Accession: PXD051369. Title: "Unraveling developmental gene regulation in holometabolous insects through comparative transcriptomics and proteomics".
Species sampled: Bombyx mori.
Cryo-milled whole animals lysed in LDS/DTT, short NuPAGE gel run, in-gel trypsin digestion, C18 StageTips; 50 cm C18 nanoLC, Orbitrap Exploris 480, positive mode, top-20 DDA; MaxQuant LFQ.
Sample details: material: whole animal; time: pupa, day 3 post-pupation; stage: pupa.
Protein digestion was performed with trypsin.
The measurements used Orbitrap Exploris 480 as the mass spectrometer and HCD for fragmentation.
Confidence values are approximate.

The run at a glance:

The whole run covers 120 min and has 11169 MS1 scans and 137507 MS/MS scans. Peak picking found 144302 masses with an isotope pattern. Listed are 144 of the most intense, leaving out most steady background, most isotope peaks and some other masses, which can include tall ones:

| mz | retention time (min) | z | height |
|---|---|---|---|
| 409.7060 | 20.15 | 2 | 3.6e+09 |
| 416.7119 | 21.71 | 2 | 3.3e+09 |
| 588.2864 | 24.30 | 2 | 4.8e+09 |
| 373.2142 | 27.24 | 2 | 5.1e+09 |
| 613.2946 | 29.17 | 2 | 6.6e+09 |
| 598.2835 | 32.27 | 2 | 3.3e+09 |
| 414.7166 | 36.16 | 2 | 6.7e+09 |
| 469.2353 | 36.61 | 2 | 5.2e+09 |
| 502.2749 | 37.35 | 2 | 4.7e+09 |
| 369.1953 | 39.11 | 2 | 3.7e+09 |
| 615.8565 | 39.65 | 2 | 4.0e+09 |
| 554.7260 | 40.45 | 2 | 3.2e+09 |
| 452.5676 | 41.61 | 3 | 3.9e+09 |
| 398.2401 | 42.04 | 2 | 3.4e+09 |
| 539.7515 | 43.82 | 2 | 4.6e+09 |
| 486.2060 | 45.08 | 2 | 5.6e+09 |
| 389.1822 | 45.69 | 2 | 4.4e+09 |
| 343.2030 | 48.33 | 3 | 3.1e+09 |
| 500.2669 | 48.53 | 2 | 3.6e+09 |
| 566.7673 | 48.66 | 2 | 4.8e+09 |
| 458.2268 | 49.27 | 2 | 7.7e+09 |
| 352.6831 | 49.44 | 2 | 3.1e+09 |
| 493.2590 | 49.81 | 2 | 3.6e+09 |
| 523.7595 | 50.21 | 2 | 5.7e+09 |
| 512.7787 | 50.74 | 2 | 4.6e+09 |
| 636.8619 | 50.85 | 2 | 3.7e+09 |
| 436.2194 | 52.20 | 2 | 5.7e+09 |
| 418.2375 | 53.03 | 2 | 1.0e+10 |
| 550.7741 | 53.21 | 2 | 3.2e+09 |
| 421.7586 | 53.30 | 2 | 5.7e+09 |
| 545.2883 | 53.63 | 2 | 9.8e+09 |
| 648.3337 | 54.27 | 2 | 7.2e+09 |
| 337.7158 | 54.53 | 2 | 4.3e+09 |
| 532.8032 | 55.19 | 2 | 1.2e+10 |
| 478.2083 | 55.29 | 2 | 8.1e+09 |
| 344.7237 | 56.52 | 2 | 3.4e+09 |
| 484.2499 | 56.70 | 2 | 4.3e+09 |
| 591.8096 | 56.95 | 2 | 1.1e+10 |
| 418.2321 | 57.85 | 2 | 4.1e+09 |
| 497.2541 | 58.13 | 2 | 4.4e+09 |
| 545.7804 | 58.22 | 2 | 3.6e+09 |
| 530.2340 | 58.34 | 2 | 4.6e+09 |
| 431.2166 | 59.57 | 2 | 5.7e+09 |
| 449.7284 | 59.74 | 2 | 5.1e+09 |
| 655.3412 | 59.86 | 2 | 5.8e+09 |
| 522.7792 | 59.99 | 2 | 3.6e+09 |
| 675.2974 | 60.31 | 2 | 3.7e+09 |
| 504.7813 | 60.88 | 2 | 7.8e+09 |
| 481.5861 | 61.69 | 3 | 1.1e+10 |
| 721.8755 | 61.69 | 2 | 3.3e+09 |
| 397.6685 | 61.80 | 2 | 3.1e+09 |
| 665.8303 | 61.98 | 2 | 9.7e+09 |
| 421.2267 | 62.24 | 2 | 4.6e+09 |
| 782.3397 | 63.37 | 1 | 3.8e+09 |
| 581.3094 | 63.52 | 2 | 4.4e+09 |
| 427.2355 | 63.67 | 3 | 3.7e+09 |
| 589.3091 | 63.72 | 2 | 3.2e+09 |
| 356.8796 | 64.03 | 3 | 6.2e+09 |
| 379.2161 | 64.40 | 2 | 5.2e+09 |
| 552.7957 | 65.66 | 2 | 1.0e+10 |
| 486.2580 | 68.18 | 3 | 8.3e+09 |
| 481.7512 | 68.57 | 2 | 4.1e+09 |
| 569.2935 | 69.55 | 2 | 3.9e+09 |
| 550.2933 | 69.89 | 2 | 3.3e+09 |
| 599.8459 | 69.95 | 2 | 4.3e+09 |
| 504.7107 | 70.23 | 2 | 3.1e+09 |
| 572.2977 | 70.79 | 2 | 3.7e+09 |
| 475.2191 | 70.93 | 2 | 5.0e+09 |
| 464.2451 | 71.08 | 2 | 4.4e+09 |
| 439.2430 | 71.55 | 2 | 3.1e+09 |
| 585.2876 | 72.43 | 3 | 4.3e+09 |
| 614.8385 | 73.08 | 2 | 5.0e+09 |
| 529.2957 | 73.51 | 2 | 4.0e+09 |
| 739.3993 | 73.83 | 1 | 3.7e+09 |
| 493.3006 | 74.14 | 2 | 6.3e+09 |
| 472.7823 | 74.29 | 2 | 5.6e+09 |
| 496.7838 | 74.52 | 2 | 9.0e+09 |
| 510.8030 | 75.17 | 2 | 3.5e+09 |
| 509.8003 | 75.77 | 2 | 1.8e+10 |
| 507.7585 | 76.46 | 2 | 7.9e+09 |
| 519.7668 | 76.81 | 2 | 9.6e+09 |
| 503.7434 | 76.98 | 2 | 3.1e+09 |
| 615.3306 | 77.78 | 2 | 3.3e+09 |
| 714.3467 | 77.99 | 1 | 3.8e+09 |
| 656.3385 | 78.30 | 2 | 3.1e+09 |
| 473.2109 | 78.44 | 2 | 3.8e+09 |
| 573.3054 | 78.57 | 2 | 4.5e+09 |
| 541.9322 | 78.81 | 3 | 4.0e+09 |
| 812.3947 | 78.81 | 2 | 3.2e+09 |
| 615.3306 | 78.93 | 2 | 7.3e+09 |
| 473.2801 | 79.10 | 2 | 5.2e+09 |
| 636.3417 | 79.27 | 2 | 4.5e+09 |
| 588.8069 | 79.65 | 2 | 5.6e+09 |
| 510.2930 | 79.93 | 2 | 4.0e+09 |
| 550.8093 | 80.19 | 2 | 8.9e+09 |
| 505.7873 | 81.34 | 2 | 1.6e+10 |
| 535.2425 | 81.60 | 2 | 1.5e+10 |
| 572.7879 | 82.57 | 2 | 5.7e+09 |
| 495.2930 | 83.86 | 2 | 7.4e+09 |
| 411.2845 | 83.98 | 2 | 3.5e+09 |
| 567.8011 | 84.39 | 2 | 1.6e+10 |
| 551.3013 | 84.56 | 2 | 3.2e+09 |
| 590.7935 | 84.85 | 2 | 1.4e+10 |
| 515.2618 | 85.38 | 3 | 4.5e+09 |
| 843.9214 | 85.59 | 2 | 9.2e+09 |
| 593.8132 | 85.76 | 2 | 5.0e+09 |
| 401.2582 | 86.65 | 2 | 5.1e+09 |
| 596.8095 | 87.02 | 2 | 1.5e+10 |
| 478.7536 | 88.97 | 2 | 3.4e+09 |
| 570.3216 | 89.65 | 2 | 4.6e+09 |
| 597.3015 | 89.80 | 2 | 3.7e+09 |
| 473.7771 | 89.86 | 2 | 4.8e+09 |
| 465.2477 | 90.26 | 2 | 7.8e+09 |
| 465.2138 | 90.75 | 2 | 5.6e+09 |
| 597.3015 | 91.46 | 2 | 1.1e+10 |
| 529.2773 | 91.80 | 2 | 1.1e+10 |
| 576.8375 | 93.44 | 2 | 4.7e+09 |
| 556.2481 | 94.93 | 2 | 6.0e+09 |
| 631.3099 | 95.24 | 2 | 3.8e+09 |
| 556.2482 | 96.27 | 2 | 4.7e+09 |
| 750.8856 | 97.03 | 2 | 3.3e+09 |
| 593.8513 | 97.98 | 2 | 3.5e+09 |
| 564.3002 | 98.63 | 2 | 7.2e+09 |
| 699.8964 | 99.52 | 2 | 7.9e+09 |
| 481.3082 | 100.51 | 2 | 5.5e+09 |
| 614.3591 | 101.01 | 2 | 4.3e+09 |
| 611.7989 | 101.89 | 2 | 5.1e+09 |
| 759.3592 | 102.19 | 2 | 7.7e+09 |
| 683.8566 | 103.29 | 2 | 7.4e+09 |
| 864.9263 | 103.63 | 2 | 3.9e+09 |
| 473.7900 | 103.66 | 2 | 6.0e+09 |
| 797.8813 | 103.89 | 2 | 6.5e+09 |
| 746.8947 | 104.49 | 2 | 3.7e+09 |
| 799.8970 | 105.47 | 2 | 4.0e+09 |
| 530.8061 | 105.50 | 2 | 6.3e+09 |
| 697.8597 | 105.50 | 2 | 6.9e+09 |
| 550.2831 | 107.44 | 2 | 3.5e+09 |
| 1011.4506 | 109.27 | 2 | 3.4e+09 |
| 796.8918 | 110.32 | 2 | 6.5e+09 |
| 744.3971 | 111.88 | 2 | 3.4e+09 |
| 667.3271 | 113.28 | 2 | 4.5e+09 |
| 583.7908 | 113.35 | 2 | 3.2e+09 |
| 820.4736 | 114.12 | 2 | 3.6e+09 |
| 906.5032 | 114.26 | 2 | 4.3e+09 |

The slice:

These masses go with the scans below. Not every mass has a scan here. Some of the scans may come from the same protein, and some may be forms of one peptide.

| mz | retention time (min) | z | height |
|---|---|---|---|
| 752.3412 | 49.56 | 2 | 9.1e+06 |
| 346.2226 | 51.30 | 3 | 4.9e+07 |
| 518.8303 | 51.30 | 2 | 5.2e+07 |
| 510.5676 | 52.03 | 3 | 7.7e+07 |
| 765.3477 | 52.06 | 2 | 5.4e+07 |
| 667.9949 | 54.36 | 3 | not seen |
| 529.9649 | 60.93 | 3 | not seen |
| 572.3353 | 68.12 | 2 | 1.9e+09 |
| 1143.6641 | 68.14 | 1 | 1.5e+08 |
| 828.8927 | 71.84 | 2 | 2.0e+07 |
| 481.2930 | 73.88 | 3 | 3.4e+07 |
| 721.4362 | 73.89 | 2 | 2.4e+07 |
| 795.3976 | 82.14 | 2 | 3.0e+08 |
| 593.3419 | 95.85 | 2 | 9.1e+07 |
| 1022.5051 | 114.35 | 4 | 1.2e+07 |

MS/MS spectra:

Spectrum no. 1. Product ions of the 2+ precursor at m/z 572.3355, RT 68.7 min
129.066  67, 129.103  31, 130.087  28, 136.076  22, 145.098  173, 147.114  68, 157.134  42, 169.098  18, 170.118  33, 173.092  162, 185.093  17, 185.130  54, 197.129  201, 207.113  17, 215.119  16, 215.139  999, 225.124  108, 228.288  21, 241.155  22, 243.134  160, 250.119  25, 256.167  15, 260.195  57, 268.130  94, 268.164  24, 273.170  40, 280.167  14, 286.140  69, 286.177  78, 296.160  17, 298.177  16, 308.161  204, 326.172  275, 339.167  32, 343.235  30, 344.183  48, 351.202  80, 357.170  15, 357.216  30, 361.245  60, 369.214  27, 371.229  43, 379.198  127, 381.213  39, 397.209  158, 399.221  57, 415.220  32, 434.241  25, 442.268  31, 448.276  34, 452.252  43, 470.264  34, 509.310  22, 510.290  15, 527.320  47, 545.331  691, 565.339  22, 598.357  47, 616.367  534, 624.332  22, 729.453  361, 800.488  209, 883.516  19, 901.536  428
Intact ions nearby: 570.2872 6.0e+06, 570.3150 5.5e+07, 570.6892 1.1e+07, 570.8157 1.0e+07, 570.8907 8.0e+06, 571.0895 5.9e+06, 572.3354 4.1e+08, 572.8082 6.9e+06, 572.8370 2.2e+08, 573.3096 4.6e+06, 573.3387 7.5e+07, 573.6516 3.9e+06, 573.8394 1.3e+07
First choice: EITALAPSTIK
Posterior probability: 99%
Protein: Actin, muscle-type A1 (P07836)
Ions assigned:
m/z 147.114: y_1
m/z 260.195: y_2
m/z 361.245: y_3
m/z 448.276: y_4
m/z 545.331: y_5
m/z 273.170: y_5++
m/z 616.367: y_6
m/z 729.453: y_7
m/z 800.488: y_8
m/z 901.536: y_9
m/z 243.134: b_2
m/z 344.183: b_3
m/z 415.220: b_4
m/z 129.103: y_1-H2O
m/z 130.087: y_1-NH3
m/z 343.235: y_3-H2O
m/z 527.320: y_5-H2O
m/z 598.357: y_6-H2O
m/z 442.268: y_9-H2O++
m/z 225.124: b_2-H2O
m/z 326.172: b_3-H2O
m/z 397.209: b_4-H2O
m/z 510.290: b_5-H2O
m/z 215.139: a_2
m/z 145.098: int. TA-CO
m/z 157.134: int. AL-CO
m/z 169.098: int. AP
m/z 173.092: int. TA
m/z 185.093: int. PS
m/z 185.130: int. AL
m/z 256.167: int. ALA
m/z 268.130: int. PST-H2O
m/z 268.164: int. ITA-H2O
m/z 286.140: int. PST
m/z 286.177: int. ITA
m/z 357.216: int. TALA
m/z 369.214: int. LAPS
m/z 399.221: int. PSTI

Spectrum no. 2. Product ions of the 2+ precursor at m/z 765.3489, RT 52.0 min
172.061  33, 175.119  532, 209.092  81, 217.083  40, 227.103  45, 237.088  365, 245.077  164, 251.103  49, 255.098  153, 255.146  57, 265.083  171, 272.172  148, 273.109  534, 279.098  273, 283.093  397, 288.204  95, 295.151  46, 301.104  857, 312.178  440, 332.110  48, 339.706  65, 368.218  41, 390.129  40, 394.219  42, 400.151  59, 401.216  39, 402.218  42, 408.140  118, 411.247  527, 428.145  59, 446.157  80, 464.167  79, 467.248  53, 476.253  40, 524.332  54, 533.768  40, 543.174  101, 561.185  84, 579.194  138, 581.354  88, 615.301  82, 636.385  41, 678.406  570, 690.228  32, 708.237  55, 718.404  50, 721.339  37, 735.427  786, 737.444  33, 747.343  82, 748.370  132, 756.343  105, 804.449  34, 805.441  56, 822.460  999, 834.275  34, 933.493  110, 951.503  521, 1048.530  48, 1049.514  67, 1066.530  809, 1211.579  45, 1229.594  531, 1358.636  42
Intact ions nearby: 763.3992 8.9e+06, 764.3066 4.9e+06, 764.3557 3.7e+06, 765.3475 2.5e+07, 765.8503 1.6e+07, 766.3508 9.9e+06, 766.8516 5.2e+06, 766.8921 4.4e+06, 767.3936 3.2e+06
First choice: [+42.0106]-EEYDESGPGIVHR
Posterior probability: 90%
Protein: Actin, muscle-type A1 (P07836)
Ions assigned:
m/z 175.119: y_1
m/z 312.178: y_2
m/z 411.247: y_3
m/z 524.332: y_4
m/z 581.354: y_5
m/z 678.406: y_6
m/z 339.706: y_6++
m/z 735.427: y_7
m/z 368.218: y_7++
m/z 822.460: y_8
m/z 951.503: y_9
m/z 476.253: y_9++
m/z 1066.530: y_10
m/z 533.768: y_10++
m/z 1229.594: y_11
m/z 615.301: y_11++
m/z 1358.636: y_12
m/z 172.061: b_1
m/z 301.104: b_2
m/z 464.167: b_3
m/z 579.194: b_4
m/z 708.237: b_5
m/z 295.151: y_2-NH3
m/z 394.219: y_3-NH3
m/z 718.404: y_7-NH3
m/z 804.449: y_8-H2O
m/z 805.441: y_8-NH3
m/z 933.493: y_9-H2O
m/z 467.248: y_9-H2O++
m/z 1211.579: y_11-H2O
m/z 283.093: b_2-H2O
m/z 446.157: b_3-H2O
m/z 561.185: b_4-H2O
m/z 690.228: b_5-H2O
m/z 834.275: b_7-H2O
m/z 273.109: a_2
m/z 756.343: precursor-H2O++
m/z 217.083: int. ES
m/z 245.077: int. DE
m/z 251.103: int. YD-CO
m/z 279.098: int. YD
m/z 332.110: int. DES
m/z 390.129: int. EYD-H2O
m/z 408.140: int. EYD

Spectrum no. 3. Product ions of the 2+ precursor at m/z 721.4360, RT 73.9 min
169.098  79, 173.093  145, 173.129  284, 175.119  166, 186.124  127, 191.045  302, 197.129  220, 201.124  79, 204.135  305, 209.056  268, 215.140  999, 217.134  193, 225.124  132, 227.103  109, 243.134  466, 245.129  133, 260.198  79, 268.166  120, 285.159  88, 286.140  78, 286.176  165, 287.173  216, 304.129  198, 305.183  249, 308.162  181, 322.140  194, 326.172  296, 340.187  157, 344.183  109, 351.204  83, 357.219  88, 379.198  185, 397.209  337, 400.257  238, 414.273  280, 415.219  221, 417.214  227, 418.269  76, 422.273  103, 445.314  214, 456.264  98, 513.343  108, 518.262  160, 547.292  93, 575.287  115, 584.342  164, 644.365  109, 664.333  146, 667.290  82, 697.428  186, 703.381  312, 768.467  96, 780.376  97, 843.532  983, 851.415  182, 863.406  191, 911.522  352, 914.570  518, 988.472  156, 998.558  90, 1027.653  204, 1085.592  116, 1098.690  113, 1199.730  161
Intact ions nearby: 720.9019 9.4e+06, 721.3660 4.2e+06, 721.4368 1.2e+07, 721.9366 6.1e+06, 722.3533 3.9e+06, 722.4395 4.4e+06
Against scan 1, the neutral mass is about 298.20 Da heavier. Shared peaks include scan 1's b_2, b_3 and b_4. Moved by the same mass, divided by the ion's charge: scan 1's y_1 to 445.314 (y_3 here), y_5 to 843.532 (y_7 here), y_5++ to 422.273 (y_7++ here), y_6 to 914.570 (y_8 here), y_7 to 1027.653 (y_9 here).
First choice: EITALAPSTIKIK[+57.0215]
Posterior probability: 55%
Next best: EITALAPSTIK[+57.0215]IK [20%]; none of these [25%]
The site of the modification is ambiguous.
Protein: Actin, muscle-type A1 (P07836), if the peptide is right
Ions assigned (first sequence):
m/z 204.135: y_1
m/z 445.314: y_3
m/z 843.532: y_7
m/z 422.273: y_7++
m/z 914.570: y_8
m/z 1027.653: y_9
m/z 1098.690: y_10
m/z 1199.730: y_11
m/z 243.134: b_2
m/z 344.183: b_3
m/z 415.219: b_4
m/z 186.124: y_1-H2O
m/z 225.124: b_2-H2O
m/z 326.172: b_3-H2O
m/z 397.209: b_4-H2O
m/z 215.140: a_2
m/z 268.166: int. ITA-H2O
m/z 286.140: int. PST
m/z 286.176: int. ITA

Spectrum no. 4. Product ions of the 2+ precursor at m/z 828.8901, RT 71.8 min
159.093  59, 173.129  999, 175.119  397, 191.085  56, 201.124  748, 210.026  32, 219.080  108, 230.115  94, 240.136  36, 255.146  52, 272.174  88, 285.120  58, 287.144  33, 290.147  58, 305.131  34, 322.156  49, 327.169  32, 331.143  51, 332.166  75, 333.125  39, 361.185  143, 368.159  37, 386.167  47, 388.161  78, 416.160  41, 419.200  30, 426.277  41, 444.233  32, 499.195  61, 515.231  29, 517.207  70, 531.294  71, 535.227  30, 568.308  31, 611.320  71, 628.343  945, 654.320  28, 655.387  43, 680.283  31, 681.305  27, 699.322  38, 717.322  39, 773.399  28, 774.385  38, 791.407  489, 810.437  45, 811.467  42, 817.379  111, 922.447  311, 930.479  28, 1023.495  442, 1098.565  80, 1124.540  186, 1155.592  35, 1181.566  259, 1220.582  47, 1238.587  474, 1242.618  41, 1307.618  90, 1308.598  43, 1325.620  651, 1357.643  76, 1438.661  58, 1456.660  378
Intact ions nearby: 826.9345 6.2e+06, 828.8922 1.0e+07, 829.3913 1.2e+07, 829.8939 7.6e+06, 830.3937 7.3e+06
First choice: TVMSGGTTMYPGIADR
Posterior probability: 99%
Protein: Actin, muscle-type A1 (P07836)
Ions assigned:
m/z 175.119: y_1
m/z 290.147: y_2
m/z 361.185: y_3
m/z 531.294: y_5
m/z 628.343: y_6
m/z 791.407: y_7
m/z 922.447: y_8
m/z 1023.495: y_9
m/z 1124.540: y_10
m/z 1181.566: y_11
m/z 1238.587: y_12
m/z 1325.620: y_13
m/z 1456.660: y_14
m/z 201.124: b_2
m/z 332.166: b_3
m/z 419.200: b_4
m/z 611.320: y_6-NH3
m/z 773.399: y_7-H2O
m/z 774.385: y_7-NH3
m/z 1220.582: y_12-H2O
m/z 1307.618: y_13-H2O
m/z 1308.598: y_13-NH3
m/z 1438.661: y_14-H2O
m/z 515.231: b_6-H2O
m/z 717.322: b_8-H2O
m/z 173.129: a_2
m/z 191.085: int. MS-CO
m/z 219.080: int. MS
m/z 333.125: int. MSGG

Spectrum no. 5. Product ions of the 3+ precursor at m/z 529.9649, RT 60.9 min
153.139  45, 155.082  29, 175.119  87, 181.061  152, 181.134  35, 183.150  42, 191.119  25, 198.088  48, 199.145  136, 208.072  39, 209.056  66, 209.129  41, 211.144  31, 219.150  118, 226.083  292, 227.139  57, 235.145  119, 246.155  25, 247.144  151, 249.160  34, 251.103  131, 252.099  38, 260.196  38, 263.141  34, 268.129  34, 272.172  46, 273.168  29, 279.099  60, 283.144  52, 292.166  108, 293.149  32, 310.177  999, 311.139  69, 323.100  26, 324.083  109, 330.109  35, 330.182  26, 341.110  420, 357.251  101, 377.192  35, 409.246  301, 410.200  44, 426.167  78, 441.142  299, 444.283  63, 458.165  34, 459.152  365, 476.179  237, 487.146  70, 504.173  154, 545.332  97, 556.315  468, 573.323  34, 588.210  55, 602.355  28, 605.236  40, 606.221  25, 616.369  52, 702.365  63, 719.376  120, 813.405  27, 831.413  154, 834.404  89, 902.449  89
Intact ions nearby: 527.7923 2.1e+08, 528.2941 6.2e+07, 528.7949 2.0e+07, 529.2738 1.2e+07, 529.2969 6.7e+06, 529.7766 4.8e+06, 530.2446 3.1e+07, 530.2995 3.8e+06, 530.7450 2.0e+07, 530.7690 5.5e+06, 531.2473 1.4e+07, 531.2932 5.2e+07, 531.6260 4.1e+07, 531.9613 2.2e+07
First choice: not identified

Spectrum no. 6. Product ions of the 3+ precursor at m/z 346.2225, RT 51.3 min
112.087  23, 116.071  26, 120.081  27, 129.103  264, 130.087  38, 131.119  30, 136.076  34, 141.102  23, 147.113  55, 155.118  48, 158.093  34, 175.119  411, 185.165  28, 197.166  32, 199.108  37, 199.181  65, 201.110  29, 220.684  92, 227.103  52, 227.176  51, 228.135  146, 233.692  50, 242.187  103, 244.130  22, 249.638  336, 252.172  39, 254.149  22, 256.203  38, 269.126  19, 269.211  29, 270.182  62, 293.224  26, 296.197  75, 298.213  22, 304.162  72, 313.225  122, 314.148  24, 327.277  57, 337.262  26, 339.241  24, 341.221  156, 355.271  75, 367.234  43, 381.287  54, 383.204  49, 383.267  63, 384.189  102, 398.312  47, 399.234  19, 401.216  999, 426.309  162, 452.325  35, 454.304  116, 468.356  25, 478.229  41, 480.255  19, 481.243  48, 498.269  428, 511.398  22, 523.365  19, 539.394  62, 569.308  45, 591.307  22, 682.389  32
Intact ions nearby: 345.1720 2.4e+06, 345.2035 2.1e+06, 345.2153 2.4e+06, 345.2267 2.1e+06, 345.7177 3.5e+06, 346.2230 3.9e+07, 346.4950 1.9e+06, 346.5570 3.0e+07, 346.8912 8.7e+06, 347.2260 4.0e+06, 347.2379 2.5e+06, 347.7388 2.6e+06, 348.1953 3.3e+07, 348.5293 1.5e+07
First choice: IKIIAPPER
Posterior probability: 99%
Protein: Actin, muscle-type A1 (P07836) (or a close relative)
Ions assigned:
m/z 175.119: y_1
m/z 304.162: y_2
m/z 401.216: y_3
m/z 201.110: y_3++
m/z 498.269: y_4
m/z 249.638: y_4++
m/z 569.308: y_5
m/z 682.389: y_6
m/z 228.135: y_6+++
m/z 242.187: b_2
m/z 355.271: b_3
m/z 468.356: b_4
m/z 539.394: b_5
m/z 158.093: y_1-NH3
m/z 383.204: y_3-H2O
m/z 384.189: y_3-NH3
m/z 480.255: y_4-H2O
m/z 481.243: y_4-NH3
m/z 337.262: b_3-H2O
m/z 327.277: a_3
m/z 511.398: a_5
m/z 199.108: int. PE-CO
m/z 199.181: int. II-CO
m/z 227.103: int. PE
m/z 227.176: int. II
m/z 298.213: int. IIA
m/z 426.309: int. KIIA
m/z 112.087: immonium R-NH3

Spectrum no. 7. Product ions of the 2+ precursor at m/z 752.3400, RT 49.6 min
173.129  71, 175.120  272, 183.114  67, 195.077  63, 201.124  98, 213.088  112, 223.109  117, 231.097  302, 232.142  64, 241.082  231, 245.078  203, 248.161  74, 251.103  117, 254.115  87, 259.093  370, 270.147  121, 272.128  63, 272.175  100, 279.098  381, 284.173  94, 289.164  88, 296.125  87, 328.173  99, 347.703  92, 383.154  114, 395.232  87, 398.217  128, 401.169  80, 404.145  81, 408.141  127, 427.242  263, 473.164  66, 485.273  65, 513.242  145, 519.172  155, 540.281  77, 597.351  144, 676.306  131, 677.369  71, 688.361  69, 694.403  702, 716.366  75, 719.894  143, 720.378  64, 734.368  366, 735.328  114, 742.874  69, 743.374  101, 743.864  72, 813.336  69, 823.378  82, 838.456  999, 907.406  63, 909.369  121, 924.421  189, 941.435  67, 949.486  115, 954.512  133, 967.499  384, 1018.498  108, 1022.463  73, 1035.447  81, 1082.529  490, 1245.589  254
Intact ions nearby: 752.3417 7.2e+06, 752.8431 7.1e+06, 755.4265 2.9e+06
First choice: EEYDESGPGIVH[+15.9949]R
Posterior probability: 90%
Protein: Actin, muscle-type A1 (P07836)
Ions assigned:
m/z 175.120: y_1
m/z 328.173: y_2
m/z 427.242: y_3
m/z 597.351: y_5
m/z 694.403: y_6
m/z 347.703: y_6++
m/z 838.456: y_8
m/z 967.499: y_9
m/z 1082.529: y_10
m/z 1245.589: y_11
m/z 259.093: b_2
m/z 677.369: y_6-NH3
m/z 949.486: y_9-H2O
m/z 241.082: b_2-H2O
m/z 404.145: b_3-H2O
m/z 519.172: b_4-H2O
m/z 231.097: a_2
m/z 245.078: int. DE
m/z 251.103: int. YD-CO
m/z 279.098: int. YD
m/z 408.141: int. EYD

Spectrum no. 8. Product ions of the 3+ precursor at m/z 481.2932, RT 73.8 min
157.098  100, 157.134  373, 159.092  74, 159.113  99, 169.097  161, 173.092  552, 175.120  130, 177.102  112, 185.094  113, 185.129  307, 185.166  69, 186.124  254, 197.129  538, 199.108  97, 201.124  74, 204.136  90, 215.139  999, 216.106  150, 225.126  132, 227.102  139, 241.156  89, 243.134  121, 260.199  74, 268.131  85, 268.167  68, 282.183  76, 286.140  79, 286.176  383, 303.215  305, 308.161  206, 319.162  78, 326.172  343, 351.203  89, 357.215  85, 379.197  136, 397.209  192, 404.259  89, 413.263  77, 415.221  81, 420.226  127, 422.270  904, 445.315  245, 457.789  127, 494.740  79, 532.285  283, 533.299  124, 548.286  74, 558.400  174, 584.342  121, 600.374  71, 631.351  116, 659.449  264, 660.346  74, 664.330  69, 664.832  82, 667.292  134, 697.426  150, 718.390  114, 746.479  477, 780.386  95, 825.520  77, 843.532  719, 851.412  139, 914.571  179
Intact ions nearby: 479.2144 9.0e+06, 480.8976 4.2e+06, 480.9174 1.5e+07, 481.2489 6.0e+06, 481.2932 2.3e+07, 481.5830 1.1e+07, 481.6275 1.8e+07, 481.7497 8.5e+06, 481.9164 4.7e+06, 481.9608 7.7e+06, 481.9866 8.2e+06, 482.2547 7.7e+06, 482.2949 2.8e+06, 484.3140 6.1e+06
Relative to scan 1, the neutral mass is about 298.20 Da heavier. Recurring here: scan 1's b_2, b_4 and y_2. Shifted by that mass, divided by the ion's charge: scan 1's y_1 to 445.315 (y_3 here), y_3 to 659.449 (y_5 here), y_4 to 746.479 (y_6 here), y_5 to 843.532 (y_7 here), y_5++ to 422.270 (y_7++ here).
First choice: EITALAPSTIK[+57.0215]IK
Posterior probability: 70%
Next best: none of these [30%]
Protein: Actin, muscle-type A1 (P07836), if the peptide is right
Ions assigned:
m/z 260.199: y_2
m/z 445.315: y_3
m/z 558.400: y_4
m/z 659.449: y_5
m/z 746.479: y_6
m/z 843.532: y_7
m/z 422.270: y_7++
m/z 914.571: y_8
m/z 457.789: y_8++
m/z 600.374: y_11++
m/z 243.134: b_2
m/z 415.221: b_4
m/z 825.520: y_7-H2O
m/z 413.263: y_7-H2O++
m/z 225.126: b_2-H2O
m/z 326.172: b_3-H2O
m/z 397.209: b_4-H2O
m/z 215.139: a_2
m/z 157.098: int. PS-CO
m/z 157.134: int. AL-CO
m/z 169.097: int. AP
m/z 173.092: int. TA
m/z 185.094: int. PS
m/z 185.129: int. AL
m/z 268.131: int. PST-H2O
m/z 268.167: int. ITA-H2O
m/z 282.183: int. LAP
m/z 286.140: int. PST
m/z 286.176: int. ITA
m/z 357.215: int. TALA
m/z 584.342: int. PSTIK[+57.0215]
m/z 697.426: int. PSTIK[+57.0215]I

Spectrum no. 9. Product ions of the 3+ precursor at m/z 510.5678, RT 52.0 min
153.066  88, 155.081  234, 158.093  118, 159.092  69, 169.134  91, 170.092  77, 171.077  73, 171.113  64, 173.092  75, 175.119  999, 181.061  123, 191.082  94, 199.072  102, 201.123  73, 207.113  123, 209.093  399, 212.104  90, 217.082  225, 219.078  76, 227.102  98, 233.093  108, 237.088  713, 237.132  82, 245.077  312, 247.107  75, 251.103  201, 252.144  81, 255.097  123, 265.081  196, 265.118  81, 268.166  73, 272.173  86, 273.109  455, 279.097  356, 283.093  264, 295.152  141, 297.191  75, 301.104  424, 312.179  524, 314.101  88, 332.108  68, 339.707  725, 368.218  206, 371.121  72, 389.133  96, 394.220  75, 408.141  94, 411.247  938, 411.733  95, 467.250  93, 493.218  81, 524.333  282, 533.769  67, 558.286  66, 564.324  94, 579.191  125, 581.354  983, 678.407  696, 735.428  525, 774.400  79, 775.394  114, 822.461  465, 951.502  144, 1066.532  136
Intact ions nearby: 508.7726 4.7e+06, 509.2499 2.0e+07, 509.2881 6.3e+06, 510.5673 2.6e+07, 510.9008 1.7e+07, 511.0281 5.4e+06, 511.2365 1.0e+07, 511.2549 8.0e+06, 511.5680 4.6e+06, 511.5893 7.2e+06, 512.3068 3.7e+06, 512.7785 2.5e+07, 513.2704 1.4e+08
The same neutral mass as scan 2, in a different charge state and at about the same time. Recurring here: that scan's y_6, y_6++, y_7, y_7++, y_8, y_9, y_10 and y_10++.
First choice: [+42.0106]-EEYDESGPGIVHR
Posterior probability: 90%
Protein: Actin, muscle-type A1 (P07836)
Ions assigned:
m/z 175.119: y_1
m/z 312.179: y_2
m/z 411.247: y_3
m/z 524.333: y_4
m/z 581.354: y_5
m/z 678.407: y_6
m/z 339.707: y_6++
m/z 735.428: y_7
m/z 368.218: y_7++
m/z 822.461: y_8
m/z 411.733: y_8++
m/z 951.502: y_9
m/z 1066.532: y_10
m/z 533.769: y_10++
m/z 301.104: b_2
m/z 579.191: b_4
m/z 158.093: y_1-NH3
m/z 295.152: y_2-NH3
m/z 394.220: y_3-NH3
m/z 564.324: y_5-NH3
m/z 467.250: y_9-H2O++
m/z 283.093: b_2-H2O
m/z 273.109: a_2
m/z 155.081: int. GP
m/z 171.113: int. GI
m/z 199.072: int. ES-H2O
m/z 212.104: int. GPG
m/z 217.082: int. ES
m/z 245.077: int. DE
m/z 251.103: int. YD-CO
m/z 268.166: int. PGI
m/z 279.097: int. YD
m/z 314.101: int. DES-H2O
m/z 332.108: int. DES
m/z 389.133: int. DESG
m/z 408.141: int. EYD

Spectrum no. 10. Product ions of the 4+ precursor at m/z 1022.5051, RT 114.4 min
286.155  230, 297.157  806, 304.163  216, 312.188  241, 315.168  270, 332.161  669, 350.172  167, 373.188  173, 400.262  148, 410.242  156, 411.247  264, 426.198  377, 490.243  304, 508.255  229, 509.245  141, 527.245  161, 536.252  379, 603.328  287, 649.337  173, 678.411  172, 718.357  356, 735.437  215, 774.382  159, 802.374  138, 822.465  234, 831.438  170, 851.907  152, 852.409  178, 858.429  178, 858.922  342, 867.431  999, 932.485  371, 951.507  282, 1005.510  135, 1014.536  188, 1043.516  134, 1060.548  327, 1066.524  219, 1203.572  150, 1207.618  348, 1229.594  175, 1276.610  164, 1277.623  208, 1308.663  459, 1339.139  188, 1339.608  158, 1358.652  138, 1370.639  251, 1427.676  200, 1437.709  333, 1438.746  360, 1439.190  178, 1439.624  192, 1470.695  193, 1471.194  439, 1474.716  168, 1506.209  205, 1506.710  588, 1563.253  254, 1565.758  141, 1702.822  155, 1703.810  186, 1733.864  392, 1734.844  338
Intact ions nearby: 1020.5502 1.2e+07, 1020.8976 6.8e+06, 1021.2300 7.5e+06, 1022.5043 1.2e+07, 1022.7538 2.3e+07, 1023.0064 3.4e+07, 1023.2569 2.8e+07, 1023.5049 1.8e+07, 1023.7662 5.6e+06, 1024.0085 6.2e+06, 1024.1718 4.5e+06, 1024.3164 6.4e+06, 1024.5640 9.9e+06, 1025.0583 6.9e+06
Against scan 2, the neutral mass is about 2557.31 Da heavier. Recurring here: scan 2's y_3, y_6, y_7, y_8, y_9, y_10, y_11 and y_12.
First choice: YSVWIGGSILASLSTFQQM[+15.9949]WISKEEYDESGPGIVHR
Posterior probability: 99%
Protein: Actin, muscle-type A1 (P07836)
Ions assigned:
m/z 411.247: y_3
m/z 678.411: y_6
m/z 735.437: y_7
m/z 822.465: y_8
m/z 951.507: y_9
m/z 1066.524: y_10
m/z 1229.594: y_11
m/z 1358.652: y_12
m/z 1702.822: y_15
m/z 851.907: y_15++
m/z 802.374: y_20+++
m/z 1276.610: y_21++
m/z 1370.639: y_23++
m/z 1470.695: y_25++
m/z 1506.209: y_26++
m/z 1308.663: y_35+++
m/z 350.172: b_3
m/z 536.252: b_4
m/z 649.337: b_5
m/z 332.161: b_3-H2O
m/z 508.255: a_4
m/z 315.168: int. IGGS
m/z 373.188: int. SVW
m/z 852.409: y_15++ iso1
m/z 1471.194: y_25++ iso1
m/z 1506.710: y_26++ iso1

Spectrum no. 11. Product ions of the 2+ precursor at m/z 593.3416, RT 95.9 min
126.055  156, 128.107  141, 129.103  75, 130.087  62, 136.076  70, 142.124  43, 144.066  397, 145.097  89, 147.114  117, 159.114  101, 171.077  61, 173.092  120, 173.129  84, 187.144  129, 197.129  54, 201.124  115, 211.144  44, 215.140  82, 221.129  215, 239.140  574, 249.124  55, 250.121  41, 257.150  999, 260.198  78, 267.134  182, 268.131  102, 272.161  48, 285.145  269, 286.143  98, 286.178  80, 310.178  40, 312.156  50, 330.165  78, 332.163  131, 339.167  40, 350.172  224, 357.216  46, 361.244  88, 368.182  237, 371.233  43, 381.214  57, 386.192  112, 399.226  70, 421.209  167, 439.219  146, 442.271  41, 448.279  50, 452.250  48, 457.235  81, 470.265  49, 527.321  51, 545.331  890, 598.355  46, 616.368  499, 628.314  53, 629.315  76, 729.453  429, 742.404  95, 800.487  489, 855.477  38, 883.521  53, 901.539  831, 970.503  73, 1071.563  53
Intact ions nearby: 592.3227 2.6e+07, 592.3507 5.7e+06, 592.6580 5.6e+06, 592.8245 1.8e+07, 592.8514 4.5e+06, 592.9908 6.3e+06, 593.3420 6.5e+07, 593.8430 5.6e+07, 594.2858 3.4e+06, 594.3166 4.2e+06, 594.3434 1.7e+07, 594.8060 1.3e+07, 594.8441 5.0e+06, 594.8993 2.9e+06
Relative to scan 1, this peptide measures about 42.01 Da heavier. Recurring here: scan 1's y_2, y_3, y_4, y_5, y_6, y_7, y_8 and y_9. Shifted by that mass: that scan's b_2 to 285.145, b_3 to 386.192, b_4 to 457.235.
First choice: [+42.0106]-EITALAPSTIK
Posterior probability: 75%
Next best: none of these [25%]
Protein: Actin, muscle-type A1 (P07836), if the peptide is right
Ions assigned:
m/z 147.114: y_1
m/z 260.198: y_2
m/z 361.244: y_3
m/z 448.279: y_4
m/z 545.331: y_5
m/z 616.368: y_6
m/z 729.453: y_7
m/z 800.487: y_8
m/z 901.539: y_9
m/z 285.145: b_2
m/z 386.192: b_3
m/z 457.235: b_4
m/z 129.103: y_1-H2O
m/z 130.087: y_1-NH3
m/z 527.321: y_5-H2O
m/z 598.355: y_6-H2O
m/z 883.521: y_9-H2O
m/z 442.271: y_9-H2O++
m/z 267.134: b_2-H2O
m/z 368.182: b_3-H2O
m/z 439.219: b_4-H2O
m/z 144.066: a_1
m/z 257.150: a_2
m/z 145.097: int. TA-CO
m/z 173.092: int. TA
m/z 187.144: int. IT-CO
m/z 197.129: int. IT-H2O
m/z 215.140: int. IT
m/z 268.131: int. PST-H2O
m/z 286.143: int. PST
m/z 286.178: int. ITA
m/z 357.216: int. TALA
m/z 399.226: int. PSTI

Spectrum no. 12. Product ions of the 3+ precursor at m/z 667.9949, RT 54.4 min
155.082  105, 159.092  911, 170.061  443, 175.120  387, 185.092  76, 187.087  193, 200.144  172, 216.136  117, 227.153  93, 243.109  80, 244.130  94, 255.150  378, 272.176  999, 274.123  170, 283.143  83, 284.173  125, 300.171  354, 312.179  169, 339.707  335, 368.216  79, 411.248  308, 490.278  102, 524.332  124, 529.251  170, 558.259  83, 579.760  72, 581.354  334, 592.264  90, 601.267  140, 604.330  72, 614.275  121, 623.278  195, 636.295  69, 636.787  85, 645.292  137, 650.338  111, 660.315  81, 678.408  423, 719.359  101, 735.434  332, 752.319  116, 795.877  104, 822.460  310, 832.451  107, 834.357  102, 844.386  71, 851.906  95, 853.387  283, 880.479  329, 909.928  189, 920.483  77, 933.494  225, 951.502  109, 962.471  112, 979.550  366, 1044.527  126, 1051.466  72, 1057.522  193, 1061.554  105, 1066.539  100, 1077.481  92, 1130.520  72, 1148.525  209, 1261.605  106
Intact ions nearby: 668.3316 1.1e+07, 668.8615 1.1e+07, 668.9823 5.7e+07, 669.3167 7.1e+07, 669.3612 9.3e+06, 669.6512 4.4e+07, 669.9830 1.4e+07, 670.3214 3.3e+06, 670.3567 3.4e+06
Against scan 2, this peptide measures about 472.28 Da heavier. Shared peaks include that scan's y_5, y_6, y_6++, y_7, y_7++, y_8, y_9 and y_10.
First choice: WISKEEYDESGPGIVHR
Posterior probability: 99%
Protein: Actin, muscle-type A1 (P07836)
Ions assigned:
m/z 175.120: y_1
m/z 312.179: y_2
m/z 411.248: y_3
m/z 524.332: y_4
m/z 581.354: y_5
m/z 678.408: y_6
m/z 339.707: y_6++
m/z 735.434: y_7
m/z 368.216: y_7++
m/z 822.460: y_8
m/z 951.502: y_9
m/z 1066.539: y_10
m/z 851.906: y_15++
m/z 300.171: b_2
m/z 933.494: y_9-H2O
m/z 272.176: a_2
m/z 155.082: int. GP
m/z 216.136: int. SK
m/z 159.092: immonium W

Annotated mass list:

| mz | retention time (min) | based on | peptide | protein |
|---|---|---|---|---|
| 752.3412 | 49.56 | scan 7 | EEYDESGPGIVH[+15.9949]R | Actin, muscle-type A1 (P07836) |
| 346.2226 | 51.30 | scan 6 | IKIIAPPER | Actin, muscle-type A1 (P07836) (or a close relative) |
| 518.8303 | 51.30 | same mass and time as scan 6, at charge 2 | IKIIAPPER | Actin, muscle-type A1 (P07836) (or a close relative) |
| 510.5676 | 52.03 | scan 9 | [+42.0106]-EEYDESGPGIVHR | Actin, muscle-type A1 (P07836) |
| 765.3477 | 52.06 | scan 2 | [+42.0106]-EEYDESGPGIVHR | Actin, muscle-type A1 (P07836) |
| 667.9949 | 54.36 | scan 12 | WISKEEYDESGPGIVHR | Actin, muscle-type A1 (P07836) |
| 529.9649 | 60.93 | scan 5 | unlabelled | - |
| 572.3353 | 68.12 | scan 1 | EITALAPSTIK | Actin, muscle-type A1 (P07836) |
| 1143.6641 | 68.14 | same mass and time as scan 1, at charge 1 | EITALAPSTIK | Actin, muscle-type A1 (P07836) |
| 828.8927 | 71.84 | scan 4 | TVMSGGTTMYPGIADR | Actin, muscle-type A1 (P07836) |
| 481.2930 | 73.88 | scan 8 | EITALAPSTIK[+57.0215]IK (uncertain) | Actin, muscle-type A1 (P07836), if the peptide is right |
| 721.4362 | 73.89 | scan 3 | EITALAPSTIKIK[+57.0215] (uncertain) | Actin, muscle-type A1 (P07836), if the peptide is right |
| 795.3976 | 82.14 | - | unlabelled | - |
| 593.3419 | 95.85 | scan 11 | [+42.0106]-EITALAPSTIK (uncertain) | Actin, muscle-type A1 (P07836), if the peptide is right |
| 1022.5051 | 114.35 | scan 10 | YSVWIGGSILASLSTFQQM[+15.9949]WISKEEYDESGPGIVHR | Actin, muscle-type A1 (P07836) |

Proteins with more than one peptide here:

- Scans 1, 2, 4, 6, 7, 9, 10 and 12: 6 peptides of Actin, muscle-type A1 (P07836). These scans cover residues 298-313, 317-336 and 338-373 of its 376 residues. 1 of the peptides could also come from a close relative. Scans 3, 8 and 11 may belong here too.